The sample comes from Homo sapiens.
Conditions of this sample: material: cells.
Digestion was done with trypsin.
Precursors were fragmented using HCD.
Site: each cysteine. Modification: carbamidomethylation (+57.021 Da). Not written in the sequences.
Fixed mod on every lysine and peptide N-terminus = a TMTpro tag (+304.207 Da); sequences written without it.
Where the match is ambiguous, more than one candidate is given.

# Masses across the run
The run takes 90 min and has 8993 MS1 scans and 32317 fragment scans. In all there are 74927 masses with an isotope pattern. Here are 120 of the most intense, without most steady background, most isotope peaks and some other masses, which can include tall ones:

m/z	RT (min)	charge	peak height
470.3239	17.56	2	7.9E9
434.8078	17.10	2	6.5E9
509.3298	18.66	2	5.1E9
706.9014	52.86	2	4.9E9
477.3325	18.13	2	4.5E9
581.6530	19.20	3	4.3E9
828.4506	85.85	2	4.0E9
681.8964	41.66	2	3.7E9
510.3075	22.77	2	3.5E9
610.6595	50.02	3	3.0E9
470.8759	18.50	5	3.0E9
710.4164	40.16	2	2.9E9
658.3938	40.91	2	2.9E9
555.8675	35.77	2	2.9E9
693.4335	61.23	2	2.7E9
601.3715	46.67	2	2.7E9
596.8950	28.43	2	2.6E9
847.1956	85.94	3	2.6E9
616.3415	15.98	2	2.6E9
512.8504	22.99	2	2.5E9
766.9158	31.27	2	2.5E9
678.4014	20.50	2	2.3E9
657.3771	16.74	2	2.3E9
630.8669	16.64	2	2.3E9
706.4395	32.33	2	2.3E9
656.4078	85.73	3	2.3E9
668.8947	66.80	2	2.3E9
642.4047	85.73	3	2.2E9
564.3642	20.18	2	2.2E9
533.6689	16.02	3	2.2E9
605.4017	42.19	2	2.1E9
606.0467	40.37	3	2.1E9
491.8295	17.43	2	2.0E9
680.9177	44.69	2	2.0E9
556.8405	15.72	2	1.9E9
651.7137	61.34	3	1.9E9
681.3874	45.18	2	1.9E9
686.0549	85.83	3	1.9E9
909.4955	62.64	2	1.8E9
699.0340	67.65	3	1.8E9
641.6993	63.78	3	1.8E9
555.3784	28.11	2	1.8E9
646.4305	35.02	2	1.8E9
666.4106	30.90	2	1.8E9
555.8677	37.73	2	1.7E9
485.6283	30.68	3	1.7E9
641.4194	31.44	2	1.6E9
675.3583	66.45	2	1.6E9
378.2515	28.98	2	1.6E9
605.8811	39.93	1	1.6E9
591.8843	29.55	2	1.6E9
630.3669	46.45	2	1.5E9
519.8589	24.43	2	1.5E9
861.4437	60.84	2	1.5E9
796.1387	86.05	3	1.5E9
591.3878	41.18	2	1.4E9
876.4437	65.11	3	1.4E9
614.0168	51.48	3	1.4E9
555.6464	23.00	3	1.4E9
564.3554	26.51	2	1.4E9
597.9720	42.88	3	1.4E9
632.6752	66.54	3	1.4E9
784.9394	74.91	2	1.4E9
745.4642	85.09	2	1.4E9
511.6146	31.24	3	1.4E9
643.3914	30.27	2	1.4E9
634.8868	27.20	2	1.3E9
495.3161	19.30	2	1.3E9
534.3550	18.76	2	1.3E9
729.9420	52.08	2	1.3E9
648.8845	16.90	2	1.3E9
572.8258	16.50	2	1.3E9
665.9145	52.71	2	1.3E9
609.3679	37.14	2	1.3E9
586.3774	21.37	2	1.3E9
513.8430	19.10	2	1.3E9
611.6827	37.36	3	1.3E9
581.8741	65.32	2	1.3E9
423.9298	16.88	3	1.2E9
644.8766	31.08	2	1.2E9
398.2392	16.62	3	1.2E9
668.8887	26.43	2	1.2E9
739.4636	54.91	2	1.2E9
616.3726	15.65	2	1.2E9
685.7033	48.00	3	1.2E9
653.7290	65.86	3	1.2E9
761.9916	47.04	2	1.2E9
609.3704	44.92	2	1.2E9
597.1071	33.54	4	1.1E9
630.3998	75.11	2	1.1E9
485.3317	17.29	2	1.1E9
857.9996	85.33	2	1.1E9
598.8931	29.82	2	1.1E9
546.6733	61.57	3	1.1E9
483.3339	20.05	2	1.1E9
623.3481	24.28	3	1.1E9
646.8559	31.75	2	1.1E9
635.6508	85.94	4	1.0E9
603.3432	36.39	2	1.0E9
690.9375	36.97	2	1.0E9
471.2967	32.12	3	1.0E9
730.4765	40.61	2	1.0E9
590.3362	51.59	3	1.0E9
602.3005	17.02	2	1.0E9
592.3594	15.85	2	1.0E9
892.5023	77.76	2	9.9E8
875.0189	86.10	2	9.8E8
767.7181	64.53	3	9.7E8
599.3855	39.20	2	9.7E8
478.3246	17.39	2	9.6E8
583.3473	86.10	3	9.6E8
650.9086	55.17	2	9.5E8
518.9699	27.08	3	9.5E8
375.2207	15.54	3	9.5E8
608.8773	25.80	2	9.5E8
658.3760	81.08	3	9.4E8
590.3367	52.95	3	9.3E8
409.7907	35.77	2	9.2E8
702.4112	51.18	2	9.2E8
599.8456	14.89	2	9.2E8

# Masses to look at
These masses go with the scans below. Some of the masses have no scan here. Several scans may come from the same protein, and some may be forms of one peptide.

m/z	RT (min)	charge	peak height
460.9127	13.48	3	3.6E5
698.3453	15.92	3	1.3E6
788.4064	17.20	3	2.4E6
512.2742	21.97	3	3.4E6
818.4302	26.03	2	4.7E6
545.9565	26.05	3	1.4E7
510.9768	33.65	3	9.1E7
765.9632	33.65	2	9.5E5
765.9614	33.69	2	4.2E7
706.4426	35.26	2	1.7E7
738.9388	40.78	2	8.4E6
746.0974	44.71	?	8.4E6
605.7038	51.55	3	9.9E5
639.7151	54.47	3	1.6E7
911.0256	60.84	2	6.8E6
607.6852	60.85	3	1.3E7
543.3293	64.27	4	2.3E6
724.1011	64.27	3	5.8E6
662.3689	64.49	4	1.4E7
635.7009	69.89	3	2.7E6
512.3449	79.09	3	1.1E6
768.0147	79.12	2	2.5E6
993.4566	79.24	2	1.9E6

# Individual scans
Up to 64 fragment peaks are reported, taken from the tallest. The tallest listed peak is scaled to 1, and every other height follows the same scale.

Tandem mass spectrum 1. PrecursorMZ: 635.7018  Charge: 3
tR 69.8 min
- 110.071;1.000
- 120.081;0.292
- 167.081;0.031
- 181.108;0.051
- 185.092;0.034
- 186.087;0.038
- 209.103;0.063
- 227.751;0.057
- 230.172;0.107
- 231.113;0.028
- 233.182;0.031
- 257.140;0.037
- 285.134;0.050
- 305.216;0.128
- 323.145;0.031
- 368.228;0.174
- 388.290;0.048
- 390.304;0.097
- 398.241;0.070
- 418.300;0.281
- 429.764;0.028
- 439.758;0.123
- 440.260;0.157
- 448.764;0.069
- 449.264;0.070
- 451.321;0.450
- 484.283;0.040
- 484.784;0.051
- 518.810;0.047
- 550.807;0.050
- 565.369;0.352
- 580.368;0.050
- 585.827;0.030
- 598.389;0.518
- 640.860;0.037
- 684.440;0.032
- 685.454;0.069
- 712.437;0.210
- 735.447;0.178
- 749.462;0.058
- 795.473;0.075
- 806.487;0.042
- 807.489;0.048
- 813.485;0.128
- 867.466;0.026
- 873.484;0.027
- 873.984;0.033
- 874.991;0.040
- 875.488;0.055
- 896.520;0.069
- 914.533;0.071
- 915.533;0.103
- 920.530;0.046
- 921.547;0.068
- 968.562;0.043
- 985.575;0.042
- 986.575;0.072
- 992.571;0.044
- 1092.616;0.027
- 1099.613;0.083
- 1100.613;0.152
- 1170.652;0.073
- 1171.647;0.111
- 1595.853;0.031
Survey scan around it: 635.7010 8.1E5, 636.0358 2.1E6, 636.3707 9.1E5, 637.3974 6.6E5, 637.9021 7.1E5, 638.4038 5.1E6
Top hit: LFFTTANAHFK
Confidence: confident, 99%
Protein: DmX-like protein 2 (DMXL2, Q8TDJ6)
Assigned peaks: Imm-H at 110.071, Imm-F at 120.081, int. AH-CO at 181.108, int. AN at 186.087, int. AH at 209.103, int. HF-CO at 257.140, int. HF at 285.134, tag ion at 305.216, int. NAH at 323.145, y3++ at 368.228, a1 at 390.304, b1 at 418.300, y1 at 451.321, b2 at 565.369, y2 at 598.389, a3 at 684.440, b3 at 712.437, y3 at 735.447, b4-H2O at 795.473, y4 at 806.487, b4 at 813.485, b5-H2O at 896.520, b5 at 914.533, y5 at 920.530, b6 at 985.575, y7 at 1092.616, b7 at 1099.613, b8 at 1170.652

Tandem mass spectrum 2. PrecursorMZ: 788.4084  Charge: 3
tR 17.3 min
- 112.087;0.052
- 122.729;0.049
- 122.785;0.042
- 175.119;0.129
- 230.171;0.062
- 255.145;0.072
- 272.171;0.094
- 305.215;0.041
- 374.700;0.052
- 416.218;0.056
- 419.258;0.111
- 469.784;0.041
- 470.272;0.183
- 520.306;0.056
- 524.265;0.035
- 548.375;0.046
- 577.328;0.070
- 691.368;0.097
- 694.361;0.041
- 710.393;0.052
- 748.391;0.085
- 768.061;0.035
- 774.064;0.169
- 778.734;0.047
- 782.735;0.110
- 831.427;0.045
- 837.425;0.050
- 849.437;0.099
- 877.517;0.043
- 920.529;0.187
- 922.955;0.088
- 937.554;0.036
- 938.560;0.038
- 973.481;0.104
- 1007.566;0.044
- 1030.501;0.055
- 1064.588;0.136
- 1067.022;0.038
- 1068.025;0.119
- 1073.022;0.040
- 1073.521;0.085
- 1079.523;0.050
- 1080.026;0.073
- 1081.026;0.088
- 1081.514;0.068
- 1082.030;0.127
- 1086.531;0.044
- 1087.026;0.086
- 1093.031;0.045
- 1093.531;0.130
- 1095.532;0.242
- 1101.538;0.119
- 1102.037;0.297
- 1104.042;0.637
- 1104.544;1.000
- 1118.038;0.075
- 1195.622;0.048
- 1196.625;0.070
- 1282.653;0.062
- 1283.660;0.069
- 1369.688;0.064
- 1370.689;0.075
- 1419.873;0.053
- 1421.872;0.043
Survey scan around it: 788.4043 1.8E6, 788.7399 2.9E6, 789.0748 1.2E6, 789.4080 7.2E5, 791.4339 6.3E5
Top hit: NTGNGTQSSMGSPLTRPTPR
Confidence: confident, 99%
Protein: CLIP-associating protein 2 (CLASP2, O75122)
Assigned peaks: Imm-R-NH3 at 112.087, y1 at 175.119, y2-NH3 at 255.145, y2 at 272.171, tag ion at 305.215, b1 at 419.258, y4 at 470.272, b2 at 520.306, b3 at 577.328, b4 at 691.368, y6-NH3 at 710.393, b5 at 748.391, parent-NH3+++ at 782.735, b6-H2O at 831.427, b6 at 849.437, y8-NH3 at 920.529, y8 at 937.554, y8 13C at 938.560, y9-NH3 at 1007.566, y10-NH3 at 1064.588, b19-NH3++ at 1086.531, b19-NH3++ 13C at 1087.026, y11-NH3 at 1195.622, y11-NH3 13C at 1196.625, y12-NH3 at 1282.653, y12-NH3 13C at 1283.660, y13-NH3 at 1369.688, y13-NH3 13C at 1370.689

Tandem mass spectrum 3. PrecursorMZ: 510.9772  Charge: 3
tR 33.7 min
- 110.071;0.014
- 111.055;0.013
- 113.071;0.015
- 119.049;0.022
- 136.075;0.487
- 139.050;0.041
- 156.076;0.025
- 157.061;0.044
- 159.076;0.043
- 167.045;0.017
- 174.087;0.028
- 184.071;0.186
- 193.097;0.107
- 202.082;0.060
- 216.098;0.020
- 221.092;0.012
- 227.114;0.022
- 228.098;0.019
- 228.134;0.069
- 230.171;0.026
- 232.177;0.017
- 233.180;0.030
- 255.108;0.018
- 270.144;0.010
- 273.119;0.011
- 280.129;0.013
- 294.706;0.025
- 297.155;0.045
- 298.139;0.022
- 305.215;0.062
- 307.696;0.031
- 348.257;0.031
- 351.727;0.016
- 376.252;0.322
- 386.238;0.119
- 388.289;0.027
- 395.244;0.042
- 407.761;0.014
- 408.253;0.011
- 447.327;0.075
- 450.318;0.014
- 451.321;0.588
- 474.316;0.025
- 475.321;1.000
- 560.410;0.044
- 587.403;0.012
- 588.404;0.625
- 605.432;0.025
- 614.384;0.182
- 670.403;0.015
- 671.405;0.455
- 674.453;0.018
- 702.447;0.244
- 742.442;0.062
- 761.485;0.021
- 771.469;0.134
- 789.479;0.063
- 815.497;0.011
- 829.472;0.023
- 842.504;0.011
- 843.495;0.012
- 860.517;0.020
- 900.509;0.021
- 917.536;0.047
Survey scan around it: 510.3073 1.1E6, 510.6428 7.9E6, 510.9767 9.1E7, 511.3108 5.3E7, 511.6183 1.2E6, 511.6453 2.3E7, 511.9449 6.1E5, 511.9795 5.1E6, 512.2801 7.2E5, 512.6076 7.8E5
Top hit: AVINSAGYK
Confidence: confident, 99%
Protein: Protein Niban 2 (NIBAN2, Q96TA1)
Assigned peaks: Imm-Y at 136.075, int. SA at 159.076, int. NS-CO at 174.087, int. NS-H2O at 184.071, int. GY-CO at 193.097, int. NS at 202.082, int. SAG at 216.098, int. GY at 221.092, int. IN at 228.134, int. NSA-H2O at 255.108, int. NSA at 273.119, tag ion at 305.215, y2++ at 307.696, a1 at 348.257, b1 at 376.252, a2 at 447.327, y1 at 451.321, b2 at 475.321, a3 at 560.410, b3 at 588.404, y2 at 614.384, y3 at 671.405, a4 at 674.453, b4 at 702.447, y4 at 742.442, a5 at 761.485, b5-H2O at 771.469, b5 at 789.479, y5 at 829.472, b6-H2O at 842.504, b6-NH3 at 843.495, b6 at 860.517, b7-NH3 at 900.509, b7 at 917.536

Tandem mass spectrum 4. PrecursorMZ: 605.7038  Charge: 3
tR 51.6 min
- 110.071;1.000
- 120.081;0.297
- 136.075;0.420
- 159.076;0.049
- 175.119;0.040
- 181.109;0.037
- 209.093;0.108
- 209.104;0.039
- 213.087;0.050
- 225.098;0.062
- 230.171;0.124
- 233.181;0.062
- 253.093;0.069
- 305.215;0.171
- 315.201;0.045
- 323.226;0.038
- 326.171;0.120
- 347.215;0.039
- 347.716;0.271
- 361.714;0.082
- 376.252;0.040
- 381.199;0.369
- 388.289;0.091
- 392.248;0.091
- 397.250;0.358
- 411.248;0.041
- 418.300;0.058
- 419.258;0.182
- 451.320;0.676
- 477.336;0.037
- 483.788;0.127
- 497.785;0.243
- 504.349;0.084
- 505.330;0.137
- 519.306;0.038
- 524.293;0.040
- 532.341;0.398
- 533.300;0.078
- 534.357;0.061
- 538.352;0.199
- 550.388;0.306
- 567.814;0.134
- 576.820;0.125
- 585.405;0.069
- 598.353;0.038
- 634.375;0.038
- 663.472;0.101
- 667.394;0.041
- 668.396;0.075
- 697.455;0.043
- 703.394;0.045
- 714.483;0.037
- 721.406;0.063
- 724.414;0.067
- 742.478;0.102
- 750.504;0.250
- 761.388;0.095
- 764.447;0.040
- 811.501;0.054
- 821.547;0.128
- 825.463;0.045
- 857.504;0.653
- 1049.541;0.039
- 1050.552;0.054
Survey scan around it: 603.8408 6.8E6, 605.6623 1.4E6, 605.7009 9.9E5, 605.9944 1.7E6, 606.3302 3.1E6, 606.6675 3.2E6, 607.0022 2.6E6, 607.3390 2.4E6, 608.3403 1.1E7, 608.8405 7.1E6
Top hit: NLPLDHASLVK
Confidence: confident, 99%
Protein: Histone-lysine N-methyltransferase SETD1A (SETD1A, O15047)
Assigned peaks: Imm-H at 110.071, int. AS at 159.076, int. HA-CO at 181.109, int. HA at 209.104, int. DH-CO at 225.098, int. DH at 253.093, tag ion at 305.215, int. PLD at 326.171, b1 at 419.258, y1 at 451.320, b6++ at 497.785, a2 at 504.349, b2 at 532.341, b7++ at 533.300, y2 at 550.388, b8-H2O++ at 567.814, b8++ at 576.820, y3 at 663.472, a4 at 714.483, b4 at 742.478, y4 at 750.504, y5 at 821.547, b5 at 857.504

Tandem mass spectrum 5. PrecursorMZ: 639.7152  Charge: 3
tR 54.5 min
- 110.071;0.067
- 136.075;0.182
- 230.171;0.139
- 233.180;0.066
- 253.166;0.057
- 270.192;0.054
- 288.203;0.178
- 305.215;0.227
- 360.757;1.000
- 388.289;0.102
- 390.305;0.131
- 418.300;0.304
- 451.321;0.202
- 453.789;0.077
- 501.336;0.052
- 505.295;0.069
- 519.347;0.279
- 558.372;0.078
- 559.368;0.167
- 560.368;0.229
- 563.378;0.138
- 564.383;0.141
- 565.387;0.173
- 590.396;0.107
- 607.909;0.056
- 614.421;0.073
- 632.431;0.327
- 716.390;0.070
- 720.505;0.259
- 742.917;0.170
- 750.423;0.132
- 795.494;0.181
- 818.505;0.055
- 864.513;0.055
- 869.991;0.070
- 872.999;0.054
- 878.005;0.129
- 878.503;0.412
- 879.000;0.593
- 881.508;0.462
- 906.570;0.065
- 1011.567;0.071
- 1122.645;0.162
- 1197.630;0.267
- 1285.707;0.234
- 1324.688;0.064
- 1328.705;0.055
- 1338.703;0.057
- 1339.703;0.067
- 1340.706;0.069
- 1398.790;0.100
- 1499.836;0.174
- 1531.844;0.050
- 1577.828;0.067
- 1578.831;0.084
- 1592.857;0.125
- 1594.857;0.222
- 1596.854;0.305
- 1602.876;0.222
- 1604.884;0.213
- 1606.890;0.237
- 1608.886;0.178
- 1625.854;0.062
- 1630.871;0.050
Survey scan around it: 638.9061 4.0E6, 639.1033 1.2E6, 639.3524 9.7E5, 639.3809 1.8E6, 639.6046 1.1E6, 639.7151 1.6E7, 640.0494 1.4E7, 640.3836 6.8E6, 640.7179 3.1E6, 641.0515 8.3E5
Top hit: LTIYSEADLRK
Confidence: confident, 99%
Protein: Pericentriolar material 1 protein (PCM1, Q15154)
Assigned peaks: Imm-Y at 136.075, int. LR at 270.192, tag ion at 305.215, y3++ at 360.757, a1 at 390.305, b1 at 418.300, y1 at 451.321, y5++ at 453.789, b2-H2O at 501.336, b2 at 519.347, y2-NH3 at 590.396, b3-H2O at 614.421, b3 at 632.431, y3 at 720.505, y10++ at 750.423, b4 at 795.494, y4-NH3 at 818.505, b5-H2O at 864.513, y5 at 906.570, b6 at 1011.567, y7 at 1122.645, b8 at 1197.630, y8 at 1285.707, y9 at 1398.790, y10 at 1499.836

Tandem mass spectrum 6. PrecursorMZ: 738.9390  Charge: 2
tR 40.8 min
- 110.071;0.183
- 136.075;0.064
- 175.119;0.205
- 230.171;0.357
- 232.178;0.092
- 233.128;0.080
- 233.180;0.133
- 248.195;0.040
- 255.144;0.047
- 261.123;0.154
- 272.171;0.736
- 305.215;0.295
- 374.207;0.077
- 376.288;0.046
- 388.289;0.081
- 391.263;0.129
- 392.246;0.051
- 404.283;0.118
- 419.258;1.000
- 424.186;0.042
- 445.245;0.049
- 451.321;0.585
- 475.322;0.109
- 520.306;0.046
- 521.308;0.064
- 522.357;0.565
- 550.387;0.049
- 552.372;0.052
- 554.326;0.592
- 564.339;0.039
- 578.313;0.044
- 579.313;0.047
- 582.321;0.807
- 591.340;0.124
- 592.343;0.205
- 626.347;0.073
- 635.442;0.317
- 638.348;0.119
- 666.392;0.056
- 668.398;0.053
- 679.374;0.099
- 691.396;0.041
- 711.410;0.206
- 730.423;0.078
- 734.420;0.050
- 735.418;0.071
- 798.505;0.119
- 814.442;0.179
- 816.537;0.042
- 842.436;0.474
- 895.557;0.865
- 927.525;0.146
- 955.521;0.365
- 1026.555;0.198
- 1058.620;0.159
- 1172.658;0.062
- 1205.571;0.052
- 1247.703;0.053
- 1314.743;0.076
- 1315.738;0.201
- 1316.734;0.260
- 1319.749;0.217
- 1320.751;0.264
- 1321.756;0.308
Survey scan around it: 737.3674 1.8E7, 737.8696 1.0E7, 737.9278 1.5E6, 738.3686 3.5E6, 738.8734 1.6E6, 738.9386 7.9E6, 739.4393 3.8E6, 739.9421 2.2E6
Top hit: NYPYIAK
Confidence: confident, 99%
Protein: SRR1-like protein (SRRD, Q9UH36)
Assigned peaks: Imm-Y at 136.075, int. YP-CO at 233.128, int. YP at 261.123, tag ion at 305.215, int. PYI at 374.207, a1 at 391.263, b1 at 419.258, int. YPY at 424.186, int. PYIA at 445.245, y1 at 451.321, y2 at 522.357, a2 at 554.326, b2 at 582.321, y3 at 635.442, b3 at 679.374, parent-NH3++ at 730.423, y4 at 798.505, a4 at 814.442, b4 at 842.436, y5 at 895.557, a5 at 927.525, b5 at 955.521, b6 at 1026.555, y6 at 1058.620

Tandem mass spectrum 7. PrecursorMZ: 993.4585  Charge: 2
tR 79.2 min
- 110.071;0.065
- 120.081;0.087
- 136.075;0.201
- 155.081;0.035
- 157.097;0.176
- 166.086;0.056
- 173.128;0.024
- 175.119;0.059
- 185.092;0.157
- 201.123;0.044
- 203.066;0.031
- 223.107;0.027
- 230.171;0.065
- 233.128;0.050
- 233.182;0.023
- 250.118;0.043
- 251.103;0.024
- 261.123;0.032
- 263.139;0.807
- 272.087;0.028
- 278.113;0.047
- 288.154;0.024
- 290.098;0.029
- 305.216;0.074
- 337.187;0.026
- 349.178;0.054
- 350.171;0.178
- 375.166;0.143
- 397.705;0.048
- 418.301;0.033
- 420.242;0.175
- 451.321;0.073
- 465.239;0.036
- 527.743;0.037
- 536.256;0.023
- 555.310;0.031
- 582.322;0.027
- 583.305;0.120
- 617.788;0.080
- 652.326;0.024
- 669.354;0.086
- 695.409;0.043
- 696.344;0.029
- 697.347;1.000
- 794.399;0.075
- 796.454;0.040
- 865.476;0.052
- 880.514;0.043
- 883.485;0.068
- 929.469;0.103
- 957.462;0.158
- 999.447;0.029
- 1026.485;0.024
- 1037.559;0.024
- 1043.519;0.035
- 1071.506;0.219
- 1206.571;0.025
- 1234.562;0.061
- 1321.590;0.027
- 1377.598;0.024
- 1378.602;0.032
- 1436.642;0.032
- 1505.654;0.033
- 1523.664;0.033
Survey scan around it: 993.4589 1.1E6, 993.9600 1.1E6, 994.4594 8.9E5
Top hit: DYNPYNYSDSISPF
Confidence: confident, 99%
Protein: CLIP-associating protein 2 (CLASP2, O75122)
Assigned peaks: Imm-F at 120.081, Imm-Y at 136.075, int. SP-CO at 157.097, y1 at 166.086, int. SI-CO at 173.128, int. SP at 185.092, int. SI at 201.123, int. SD at 203.066, int. YS-CO at 223.107, int. PY-CO at 233.128, int. YN-CO at 250.118, int. YS at 251.103, int. PY at 261.123, y2 at 263.139, int. SDS-H2O at 272.087, int. YN at 278.113, int. SIS at 288.154, int. SDS at 290.098, tag ion at 305.216, y3 at 350.171, int. YNP at 375.166, b1 at 420.242, a2 at 555.310, b2 at 583.305, a3 at 669.354, b3 at 697.347, b4 at 794.399, a5 at 929.469, b5 at 957.462, b6 at 1071.506, a7 at 1206.571, b7 at 1234.562, b8 at 1321.590, b10-H2O at 1505.654, b10 at 1523.664

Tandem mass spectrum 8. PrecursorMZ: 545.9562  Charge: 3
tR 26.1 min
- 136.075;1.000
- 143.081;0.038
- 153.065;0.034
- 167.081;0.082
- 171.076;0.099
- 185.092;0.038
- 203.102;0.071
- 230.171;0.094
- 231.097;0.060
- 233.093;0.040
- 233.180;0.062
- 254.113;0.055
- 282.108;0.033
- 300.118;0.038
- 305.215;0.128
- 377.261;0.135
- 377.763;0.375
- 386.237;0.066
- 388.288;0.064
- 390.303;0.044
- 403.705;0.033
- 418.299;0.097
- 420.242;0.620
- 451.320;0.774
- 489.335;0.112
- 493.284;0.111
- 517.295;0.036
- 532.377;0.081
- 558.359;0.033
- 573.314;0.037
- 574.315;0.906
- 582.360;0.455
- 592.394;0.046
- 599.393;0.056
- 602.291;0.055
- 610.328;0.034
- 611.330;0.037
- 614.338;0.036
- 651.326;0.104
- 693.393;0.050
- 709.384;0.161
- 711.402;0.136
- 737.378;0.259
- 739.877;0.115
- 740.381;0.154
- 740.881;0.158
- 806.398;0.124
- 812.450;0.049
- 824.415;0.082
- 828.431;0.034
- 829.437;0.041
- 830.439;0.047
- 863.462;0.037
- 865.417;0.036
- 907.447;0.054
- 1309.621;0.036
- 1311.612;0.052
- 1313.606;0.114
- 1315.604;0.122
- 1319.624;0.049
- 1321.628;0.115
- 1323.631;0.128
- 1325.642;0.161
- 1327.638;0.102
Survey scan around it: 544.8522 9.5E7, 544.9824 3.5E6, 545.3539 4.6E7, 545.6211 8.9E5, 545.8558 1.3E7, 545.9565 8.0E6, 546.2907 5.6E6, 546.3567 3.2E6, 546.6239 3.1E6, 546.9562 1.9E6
Top hit: DPGYSTEMK
Confidence: confident, 99%
Protein: Mitochondrial enolase superfamily member 1 (ENOSF1, Q7L5Y1)
Assigned peaks: Imm-Y at 136.075, int. TE-CO at 203.102, int. TE at 231.097, tag ion at 305.215, b1 at 420.242, y1 at 451.320, b2 at 517.295, b3 at 574.315, y2 at 582.360, y3-H2O at 693.393, a4 at 709.384, y3 at 711.402, b4 at 737.378, b5-H2O at 806.398, y4 at 812.450, b5 at 824.415, b6-H2O at 907.447

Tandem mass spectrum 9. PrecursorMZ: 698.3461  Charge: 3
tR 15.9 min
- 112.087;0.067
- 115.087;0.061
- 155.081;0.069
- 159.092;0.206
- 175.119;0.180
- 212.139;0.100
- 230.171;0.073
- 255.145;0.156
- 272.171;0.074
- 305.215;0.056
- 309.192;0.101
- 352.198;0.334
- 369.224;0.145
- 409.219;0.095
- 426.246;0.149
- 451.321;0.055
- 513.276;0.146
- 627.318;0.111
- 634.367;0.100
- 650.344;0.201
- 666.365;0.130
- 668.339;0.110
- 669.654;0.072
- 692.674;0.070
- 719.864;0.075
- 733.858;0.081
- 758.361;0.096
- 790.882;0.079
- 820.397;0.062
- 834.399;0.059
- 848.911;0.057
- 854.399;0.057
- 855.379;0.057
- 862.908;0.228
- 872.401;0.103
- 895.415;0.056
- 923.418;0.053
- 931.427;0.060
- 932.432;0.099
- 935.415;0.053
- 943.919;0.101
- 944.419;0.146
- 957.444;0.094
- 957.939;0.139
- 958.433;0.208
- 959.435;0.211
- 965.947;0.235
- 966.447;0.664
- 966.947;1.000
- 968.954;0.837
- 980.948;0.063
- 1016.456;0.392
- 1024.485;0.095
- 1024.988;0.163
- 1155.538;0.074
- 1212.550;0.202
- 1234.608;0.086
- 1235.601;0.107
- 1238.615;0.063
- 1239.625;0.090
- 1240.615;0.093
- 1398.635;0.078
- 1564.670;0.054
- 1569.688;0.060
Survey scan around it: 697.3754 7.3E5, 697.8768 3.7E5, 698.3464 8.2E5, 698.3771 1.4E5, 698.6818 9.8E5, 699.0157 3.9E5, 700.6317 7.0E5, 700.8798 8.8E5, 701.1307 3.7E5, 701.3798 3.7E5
Top hit: SGSNWGR[Dimethyl]GSNMNSGPPR
Confidence: leaning, 70%
Protein: pre-mRNA 3' end processing protein WDR33 (WDR33, Q9C0J8), if the peptide is right
Assigned peaks: Imm-R-NH3 at 112.087, Imm-W at 159.092, y1 at 175.119, y2-NH3 at 255.145, y2 at 272.171, tag ion at 305.215, y3-NH3 at 352.198, y3 at 369.224, y4-NH3 at 409.219, y4 at 426.246, y5 at 513.276, y6 at 627.318, b4 at 650.344, b10++ at 668.339, parent-NH3+++ at 692.674, b11++ at 733.858, y7 at 758.361, b12++ at 790.882, b13++ at 834.399, y8-H2O at 854.399, y8-NH3 at 855.379, b14++ at 862.908, y8 at 872.401, y9 at 959.435, y10 at 1016.456

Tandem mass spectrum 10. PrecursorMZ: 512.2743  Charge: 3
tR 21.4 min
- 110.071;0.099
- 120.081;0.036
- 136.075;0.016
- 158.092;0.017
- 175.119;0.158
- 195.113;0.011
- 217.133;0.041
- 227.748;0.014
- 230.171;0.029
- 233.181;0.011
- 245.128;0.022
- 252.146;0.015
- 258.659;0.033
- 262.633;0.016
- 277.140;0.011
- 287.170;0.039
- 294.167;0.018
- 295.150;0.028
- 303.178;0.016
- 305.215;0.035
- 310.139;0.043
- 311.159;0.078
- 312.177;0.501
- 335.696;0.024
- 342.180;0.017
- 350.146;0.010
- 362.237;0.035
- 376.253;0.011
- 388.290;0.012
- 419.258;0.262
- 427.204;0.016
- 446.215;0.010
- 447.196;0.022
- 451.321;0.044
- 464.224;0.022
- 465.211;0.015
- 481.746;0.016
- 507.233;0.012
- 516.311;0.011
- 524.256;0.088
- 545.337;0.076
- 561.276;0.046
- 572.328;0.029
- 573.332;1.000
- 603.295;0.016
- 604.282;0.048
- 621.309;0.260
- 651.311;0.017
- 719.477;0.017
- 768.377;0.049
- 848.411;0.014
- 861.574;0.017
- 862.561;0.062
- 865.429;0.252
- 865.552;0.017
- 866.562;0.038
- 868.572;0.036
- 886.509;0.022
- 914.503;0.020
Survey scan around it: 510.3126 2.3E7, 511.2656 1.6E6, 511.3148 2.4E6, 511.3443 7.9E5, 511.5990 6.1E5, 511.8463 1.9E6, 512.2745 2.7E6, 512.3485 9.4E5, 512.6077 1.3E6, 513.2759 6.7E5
Top hit: GGPGPPFPPDHR
Confidence: confident, 99%
Protein: pre-mRNA 3' end processing protein WDR33 (WDR33, Q9C0J8)
Assigned peaks: Imm-H at 110.071, Imm-F at 120.081, y1-NH3 at 158.092, y1 at 175.119, int. PP at 195.113, int. PF-CO at 217.133, int. PF at 245.128, y4++ at 262.633, y2-H2O at 294.167, y2-NH3 at 295.150, tag ion at 305.215, int. PPD at 310.139, y5++ at 311.159, y2 at 312.177, int. PPF at 342.180, int. PDH at 350.146, b1 at 362.237, b2 at 419.258, y3 at 427.204, int. PPDH at 447.196, y8++ at 481.746, y4-NH3 at 507.233, b3 at 516.311, y4 at 524.256, a4 at 545.337, b4 at 573.332, y5-H2O at 603.295, y5-NH3 at 604.282, y5 at 621.309, int. PPFPPD at 651.311, y6 at 768.377, y7-NH3 at 848.411, y7 at 865.429, a7 at 886.509, b7 at 914.503

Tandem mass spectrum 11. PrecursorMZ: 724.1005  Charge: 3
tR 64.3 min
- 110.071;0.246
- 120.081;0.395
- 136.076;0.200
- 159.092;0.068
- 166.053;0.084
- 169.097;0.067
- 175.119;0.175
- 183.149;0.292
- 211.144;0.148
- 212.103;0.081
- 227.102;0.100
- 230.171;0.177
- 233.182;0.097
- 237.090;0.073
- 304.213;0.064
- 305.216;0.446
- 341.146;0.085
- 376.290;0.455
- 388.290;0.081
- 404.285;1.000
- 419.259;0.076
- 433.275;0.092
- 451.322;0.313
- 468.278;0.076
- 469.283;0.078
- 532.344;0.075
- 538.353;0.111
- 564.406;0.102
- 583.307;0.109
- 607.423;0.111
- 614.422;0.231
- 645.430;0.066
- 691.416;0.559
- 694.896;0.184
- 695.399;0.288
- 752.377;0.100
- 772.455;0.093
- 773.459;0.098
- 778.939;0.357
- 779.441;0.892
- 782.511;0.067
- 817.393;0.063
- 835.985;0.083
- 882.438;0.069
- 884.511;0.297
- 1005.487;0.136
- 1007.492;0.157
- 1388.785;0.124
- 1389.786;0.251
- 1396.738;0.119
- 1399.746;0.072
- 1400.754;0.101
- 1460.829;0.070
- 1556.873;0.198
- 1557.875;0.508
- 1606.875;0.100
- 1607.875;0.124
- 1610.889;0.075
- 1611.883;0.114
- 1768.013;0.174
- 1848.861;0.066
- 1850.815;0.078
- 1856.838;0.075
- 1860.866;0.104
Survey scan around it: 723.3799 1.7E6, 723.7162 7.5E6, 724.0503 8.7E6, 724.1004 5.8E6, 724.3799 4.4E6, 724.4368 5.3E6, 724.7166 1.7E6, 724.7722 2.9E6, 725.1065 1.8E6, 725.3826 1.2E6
Top hit: VPIPAPNEVLNDRK
Confidence: fairly confident, 90%
Protein: pre-mRNA 3' end processing protein WDR33 (WDR33, Q9C0J8)
Assigned peaks: y2++ at 304.213, tag ion at 305.216, int. PNE at 341.146, a1 at 376.290, b1 at 404.285, y1 at 451.322, y2 at 607.423, b3 at 614.422, y9++ at 694.896, y9++ 13C at 695.399, y11++ at 778.939, b5 at 782.511, y9 at 1388.785, y11 at 1556.873

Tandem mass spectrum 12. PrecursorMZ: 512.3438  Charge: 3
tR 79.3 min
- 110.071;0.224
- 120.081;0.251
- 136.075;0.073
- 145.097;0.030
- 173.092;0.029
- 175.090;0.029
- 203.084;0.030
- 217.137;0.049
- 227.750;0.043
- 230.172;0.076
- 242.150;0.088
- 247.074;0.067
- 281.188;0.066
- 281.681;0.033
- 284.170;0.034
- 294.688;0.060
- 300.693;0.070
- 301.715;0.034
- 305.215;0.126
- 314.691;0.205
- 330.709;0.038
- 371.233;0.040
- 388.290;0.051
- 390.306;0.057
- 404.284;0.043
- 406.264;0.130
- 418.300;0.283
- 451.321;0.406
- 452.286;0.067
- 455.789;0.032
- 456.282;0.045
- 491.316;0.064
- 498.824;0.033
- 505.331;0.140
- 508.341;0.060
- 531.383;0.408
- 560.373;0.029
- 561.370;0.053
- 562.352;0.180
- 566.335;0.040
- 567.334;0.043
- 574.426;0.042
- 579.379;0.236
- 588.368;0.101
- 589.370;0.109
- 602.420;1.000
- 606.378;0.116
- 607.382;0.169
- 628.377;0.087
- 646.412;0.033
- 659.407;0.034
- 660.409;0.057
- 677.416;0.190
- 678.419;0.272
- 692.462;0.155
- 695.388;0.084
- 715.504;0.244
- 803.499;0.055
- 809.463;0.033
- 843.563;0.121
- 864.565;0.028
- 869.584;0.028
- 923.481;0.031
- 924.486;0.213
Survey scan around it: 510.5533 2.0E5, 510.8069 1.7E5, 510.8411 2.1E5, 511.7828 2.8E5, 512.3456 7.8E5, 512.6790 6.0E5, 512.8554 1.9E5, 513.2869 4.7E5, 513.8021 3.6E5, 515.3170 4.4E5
Top hit: LLALQLQK
Confidence: confident, 99%
Protein: E3 ubiquitin-protein ligase RNF168 (RNF168, Q8IYW5)
Assigned peaks: int. LQ at 242.150, y2-NH3++ at 281.681, tag ion at 305.215, a1 at 390.306, b1 at 418.300, y1 at 451.321, b2 at 531.383, y2-H2O at 561.370, y2-NH3 at 562.352, a3 at 574.426, y2 at 579.379, b3 at 602.420, y3 at 692.462, b4 at 715.504, y4-NH3 at 803.499, b5 at 843.563

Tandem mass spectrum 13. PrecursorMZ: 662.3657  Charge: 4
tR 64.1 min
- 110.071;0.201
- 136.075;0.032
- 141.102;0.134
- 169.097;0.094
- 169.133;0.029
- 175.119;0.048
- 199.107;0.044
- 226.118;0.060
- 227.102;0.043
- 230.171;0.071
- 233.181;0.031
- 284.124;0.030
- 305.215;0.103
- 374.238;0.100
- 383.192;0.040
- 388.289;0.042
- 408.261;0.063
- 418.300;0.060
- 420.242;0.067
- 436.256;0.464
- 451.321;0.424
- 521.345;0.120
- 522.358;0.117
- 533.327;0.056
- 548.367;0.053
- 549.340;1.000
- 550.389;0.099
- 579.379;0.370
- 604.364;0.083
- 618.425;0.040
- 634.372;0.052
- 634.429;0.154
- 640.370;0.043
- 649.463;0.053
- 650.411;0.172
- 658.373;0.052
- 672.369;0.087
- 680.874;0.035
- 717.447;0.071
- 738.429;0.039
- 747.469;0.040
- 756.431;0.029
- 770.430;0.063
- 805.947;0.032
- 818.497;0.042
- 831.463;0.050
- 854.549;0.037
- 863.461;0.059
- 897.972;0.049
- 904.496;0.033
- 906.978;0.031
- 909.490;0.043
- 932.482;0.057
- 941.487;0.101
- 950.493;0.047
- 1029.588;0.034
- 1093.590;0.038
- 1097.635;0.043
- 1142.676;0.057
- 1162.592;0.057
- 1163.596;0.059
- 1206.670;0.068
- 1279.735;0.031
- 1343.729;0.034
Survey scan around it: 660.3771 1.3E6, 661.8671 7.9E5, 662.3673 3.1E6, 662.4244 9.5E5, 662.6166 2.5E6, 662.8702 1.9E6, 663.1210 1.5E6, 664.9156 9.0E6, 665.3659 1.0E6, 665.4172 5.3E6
Top hit: LGELTM[Oxidation]QLHPVADSSPAGAK
Confidence: confident, 99%
Protein: BPTF-associated chromatin complex component 1 (BACC1, Q8IXM2)
Assigned peaks: Imm-H at 110.071, int. PAG at 226.118, tag ion at 305.215, y5++ at 374.238, int. PVAD at 383.192, b1 at 418.300, y1 at 451.321, y2 at 522.358, y3 at 579.379, b3 at 604.364, y4 at 650.411, b9++ at 672.369, b4 at 717.447, y5 at 747.469, b11++ at 770.430, b12++ at 805.947, b5 at 818.497, b13++ at 863.461, b14-H2O++ at 897.972, y7-NH3 at 904.496, b14++ at 906.978, b15-H2O++ at 941.487, b15++ at 950.493, b7-CH4SO at 1029.588, b7 at 1093.590, b8-CH4SO at 1142.676, b8 at 1206.670, b9-CH4SO at 1279.735, b9 at 1343.729

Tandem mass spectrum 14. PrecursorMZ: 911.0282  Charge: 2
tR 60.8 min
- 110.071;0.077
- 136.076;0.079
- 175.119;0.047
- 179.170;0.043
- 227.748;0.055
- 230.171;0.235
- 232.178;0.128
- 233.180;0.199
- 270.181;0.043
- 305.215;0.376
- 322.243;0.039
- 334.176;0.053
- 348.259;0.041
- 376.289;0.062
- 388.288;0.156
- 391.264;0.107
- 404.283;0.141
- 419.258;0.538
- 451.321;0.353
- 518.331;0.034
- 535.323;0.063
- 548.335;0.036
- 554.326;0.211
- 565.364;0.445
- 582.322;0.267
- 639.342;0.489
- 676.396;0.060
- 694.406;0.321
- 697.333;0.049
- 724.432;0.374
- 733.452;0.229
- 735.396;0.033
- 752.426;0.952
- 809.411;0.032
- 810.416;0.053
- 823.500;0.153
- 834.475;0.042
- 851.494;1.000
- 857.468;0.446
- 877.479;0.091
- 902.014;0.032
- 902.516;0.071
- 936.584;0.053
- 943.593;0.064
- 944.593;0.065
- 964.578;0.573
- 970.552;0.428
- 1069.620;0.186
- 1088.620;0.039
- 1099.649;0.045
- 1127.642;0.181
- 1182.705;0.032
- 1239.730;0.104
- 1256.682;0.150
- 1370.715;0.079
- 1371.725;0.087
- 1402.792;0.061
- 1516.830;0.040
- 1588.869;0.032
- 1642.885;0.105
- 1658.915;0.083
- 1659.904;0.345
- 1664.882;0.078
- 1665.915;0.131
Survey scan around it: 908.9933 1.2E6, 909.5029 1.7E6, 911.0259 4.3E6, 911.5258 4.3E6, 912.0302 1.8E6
Top hit: NYGLVLYENK
Confidence: confident, 99%
Protein: Protein Niban 2 (NIBAN2, Q96TA1)
Assigned peaks: Imm-Y at 136.076, int. GLV at 270.181, tag ion at 305.215, int. YGL at 334.176, a1 at 391.264, b1 at 419.258, y1 at 451.321, y2-NH3 at 548.335, a2 at 554.326, y2 at 565.364, b2 at 582.322, b3 at 639.342, y3-H2O at 676.396, y3 at 694.406, a4 at 724.432, b4-NH3 at 735.396, b4 at 752.426, a5 at 823.500, b5-NH3 at 834.475, b5 at 851.494, y4 at 857.468, parent-H2O++ at 902.014, parent-NH3++ at 902.516, a6 at 936.584, b6 at 964.578, y5 at 970.552, y6 at 1069.620, a7 at 1099.649, b7 at 1127.642, y7 at 1182.705, y8 at 1239.730, b8 at 1256.682, b9 at 1370.715, b9 13C at 1371.725, y9 at 1402.792

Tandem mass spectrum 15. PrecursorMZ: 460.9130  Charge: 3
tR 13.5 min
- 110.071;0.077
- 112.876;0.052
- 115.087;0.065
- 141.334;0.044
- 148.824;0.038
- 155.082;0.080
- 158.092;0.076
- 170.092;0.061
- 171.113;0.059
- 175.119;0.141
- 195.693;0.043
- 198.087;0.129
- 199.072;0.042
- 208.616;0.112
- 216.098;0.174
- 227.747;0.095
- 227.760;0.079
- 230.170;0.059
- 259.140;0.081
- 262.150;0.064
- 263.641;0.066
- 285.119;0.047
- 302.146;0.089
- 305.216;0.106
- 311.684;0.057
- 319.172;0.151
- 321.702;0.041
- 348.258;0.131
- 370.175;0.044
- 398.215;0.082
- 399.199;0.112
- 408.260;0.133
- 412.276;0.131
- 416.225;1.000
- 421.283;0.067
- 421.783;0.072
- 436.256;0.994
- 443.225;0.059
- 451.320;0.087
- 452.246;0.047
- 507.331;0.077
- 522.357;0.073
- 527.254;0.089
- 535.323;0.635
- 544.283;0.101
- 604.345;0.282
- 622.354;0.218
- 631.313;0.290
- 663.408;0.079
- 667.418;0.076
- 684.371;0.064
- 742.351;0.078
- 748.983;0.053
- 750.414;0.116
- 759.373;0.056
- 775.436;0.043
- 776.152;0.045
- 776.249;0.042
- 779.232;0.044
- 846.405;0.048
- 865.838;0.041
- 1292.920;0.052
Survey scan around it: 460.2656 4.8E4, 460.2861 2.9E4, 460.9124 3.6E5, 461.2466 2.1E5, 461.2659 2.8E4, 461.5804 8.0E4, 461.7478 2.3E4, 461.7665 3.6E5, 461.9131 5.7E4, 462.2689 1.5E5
Top hit: MVSQSQPGSR
Confidence: confident, 99%
Protein: CLIP-associating protein 2 (CLASP2, O75122)
Assigned peaks: int. PG at 155.082, y1-NH3 at 158.092, y1 at 175.119, int. SQ-H2O at 198.087, y4++ at 208.616, int. SQ at 216.098, y2 at 262.150, y5-H2O++ at 263.641, y3-NH3 at 302.146, tag ion at 305.216, y3 at 319.172, y4-H2O at 398.215, y4-NH3 at 399.199, a1 at 408.260, y4 at 416.225, b1 at 436.256, a2 at 507.331, y5-NH3 at 527.254, b2 at 535.323, y5 at 544.283, b3-H2O at 604.345, b3 at 622.354, y6 at 631.313, y7-NH3 at 742.351, b4 at 750.414, y7 at 759.373, y8 at 846.405

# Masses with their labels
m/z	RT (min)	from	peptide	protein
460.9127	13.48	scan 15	MVSQSQPGSR	CLASP2
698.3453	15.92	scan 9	SGSNWGR[Dimethyl]GSNMNSGPPR (uncertain)	WDR33, if the peptide is right
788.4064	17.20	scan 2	NTGNGTQSSMGSPLTRPTPR	CLASP2
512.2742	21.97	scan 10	GGPGPPFPPDHR	WDR33
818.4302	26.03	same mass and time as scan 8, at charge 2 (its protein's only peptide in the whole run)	DPGYSTEMK	ENOSF1 (rests on one peptide)
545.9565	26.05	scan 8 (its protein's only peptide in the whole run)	DPGYSTEMK	ENOSF1 (rests on one peptide)
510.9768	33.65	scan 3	AVINSAGYK	NIBAN2
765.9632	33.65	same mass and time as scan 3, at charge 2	AVINSAGYK	NIBAN2
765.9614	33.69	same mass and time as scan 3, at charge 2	AVINSAGYK	NIBAN2
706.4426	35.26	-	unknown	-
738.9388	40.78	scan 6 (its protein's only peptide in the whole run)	NYPYIAK	SRRD (rests on one peptide)
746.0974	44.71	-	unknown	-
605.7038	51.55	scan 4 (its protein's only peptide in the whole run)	NLPLDHASLVK	SETD1A (rests on one peptide)
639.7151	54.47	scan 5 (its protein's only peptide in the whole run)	LTIYSEADLRK	PCM1 (rests on one peptide)
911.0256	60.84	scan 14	NYGLVLYENK	NIBAN2
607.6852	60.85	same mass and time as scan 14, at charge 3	NYGLVLYENK	NIBAN2
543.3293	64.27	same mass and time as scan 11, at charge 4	VPIPAPNEVLNDRK	WDR33
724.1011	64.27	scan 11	VPIPAPNEVLNDRK	WDR33
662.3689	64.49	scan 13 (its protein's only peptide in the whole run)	LGELTM[Oxidation]QLHPVADSSPAGAK	BACC1 (rests on one peptide)
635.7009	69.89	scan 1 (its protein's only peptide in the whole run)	LFFTTANAHFK	DMXL2 (rests on one peptide)
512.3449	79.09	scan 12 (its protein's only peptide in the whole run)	LLALQLQK	RNF168 (rests on one peptide)
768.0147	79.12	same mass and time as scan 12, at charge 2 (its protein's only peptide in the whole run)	LLALQLQK	RNF168 (rests on one peptide)
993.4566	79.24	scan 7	DYNPYNYSDSISPF	CLASP2

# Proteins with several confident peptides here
- Scans 2, 7 and 15: 3 peptides of CLIP-associating protein 2 (CLASP2, O75122). These scans cover residues 451-460, 881-900 and 1018-1031 of its 1294 residues.
- Scans 3 and 14: 2 peptides of Protein Niban 2 (NIBAN2, Q96TA1). These scans cover residues 95-104 and 115-123 of its 746 residues.
- Scans 10 and 11: 2 peptides of pre-mRNA 3' end processing protein WDR33 (WDR33, Q9C0J8). These scans cover residues 513-526 and 1048-1059 of its 1336 residues. Scan 9 may belong here too.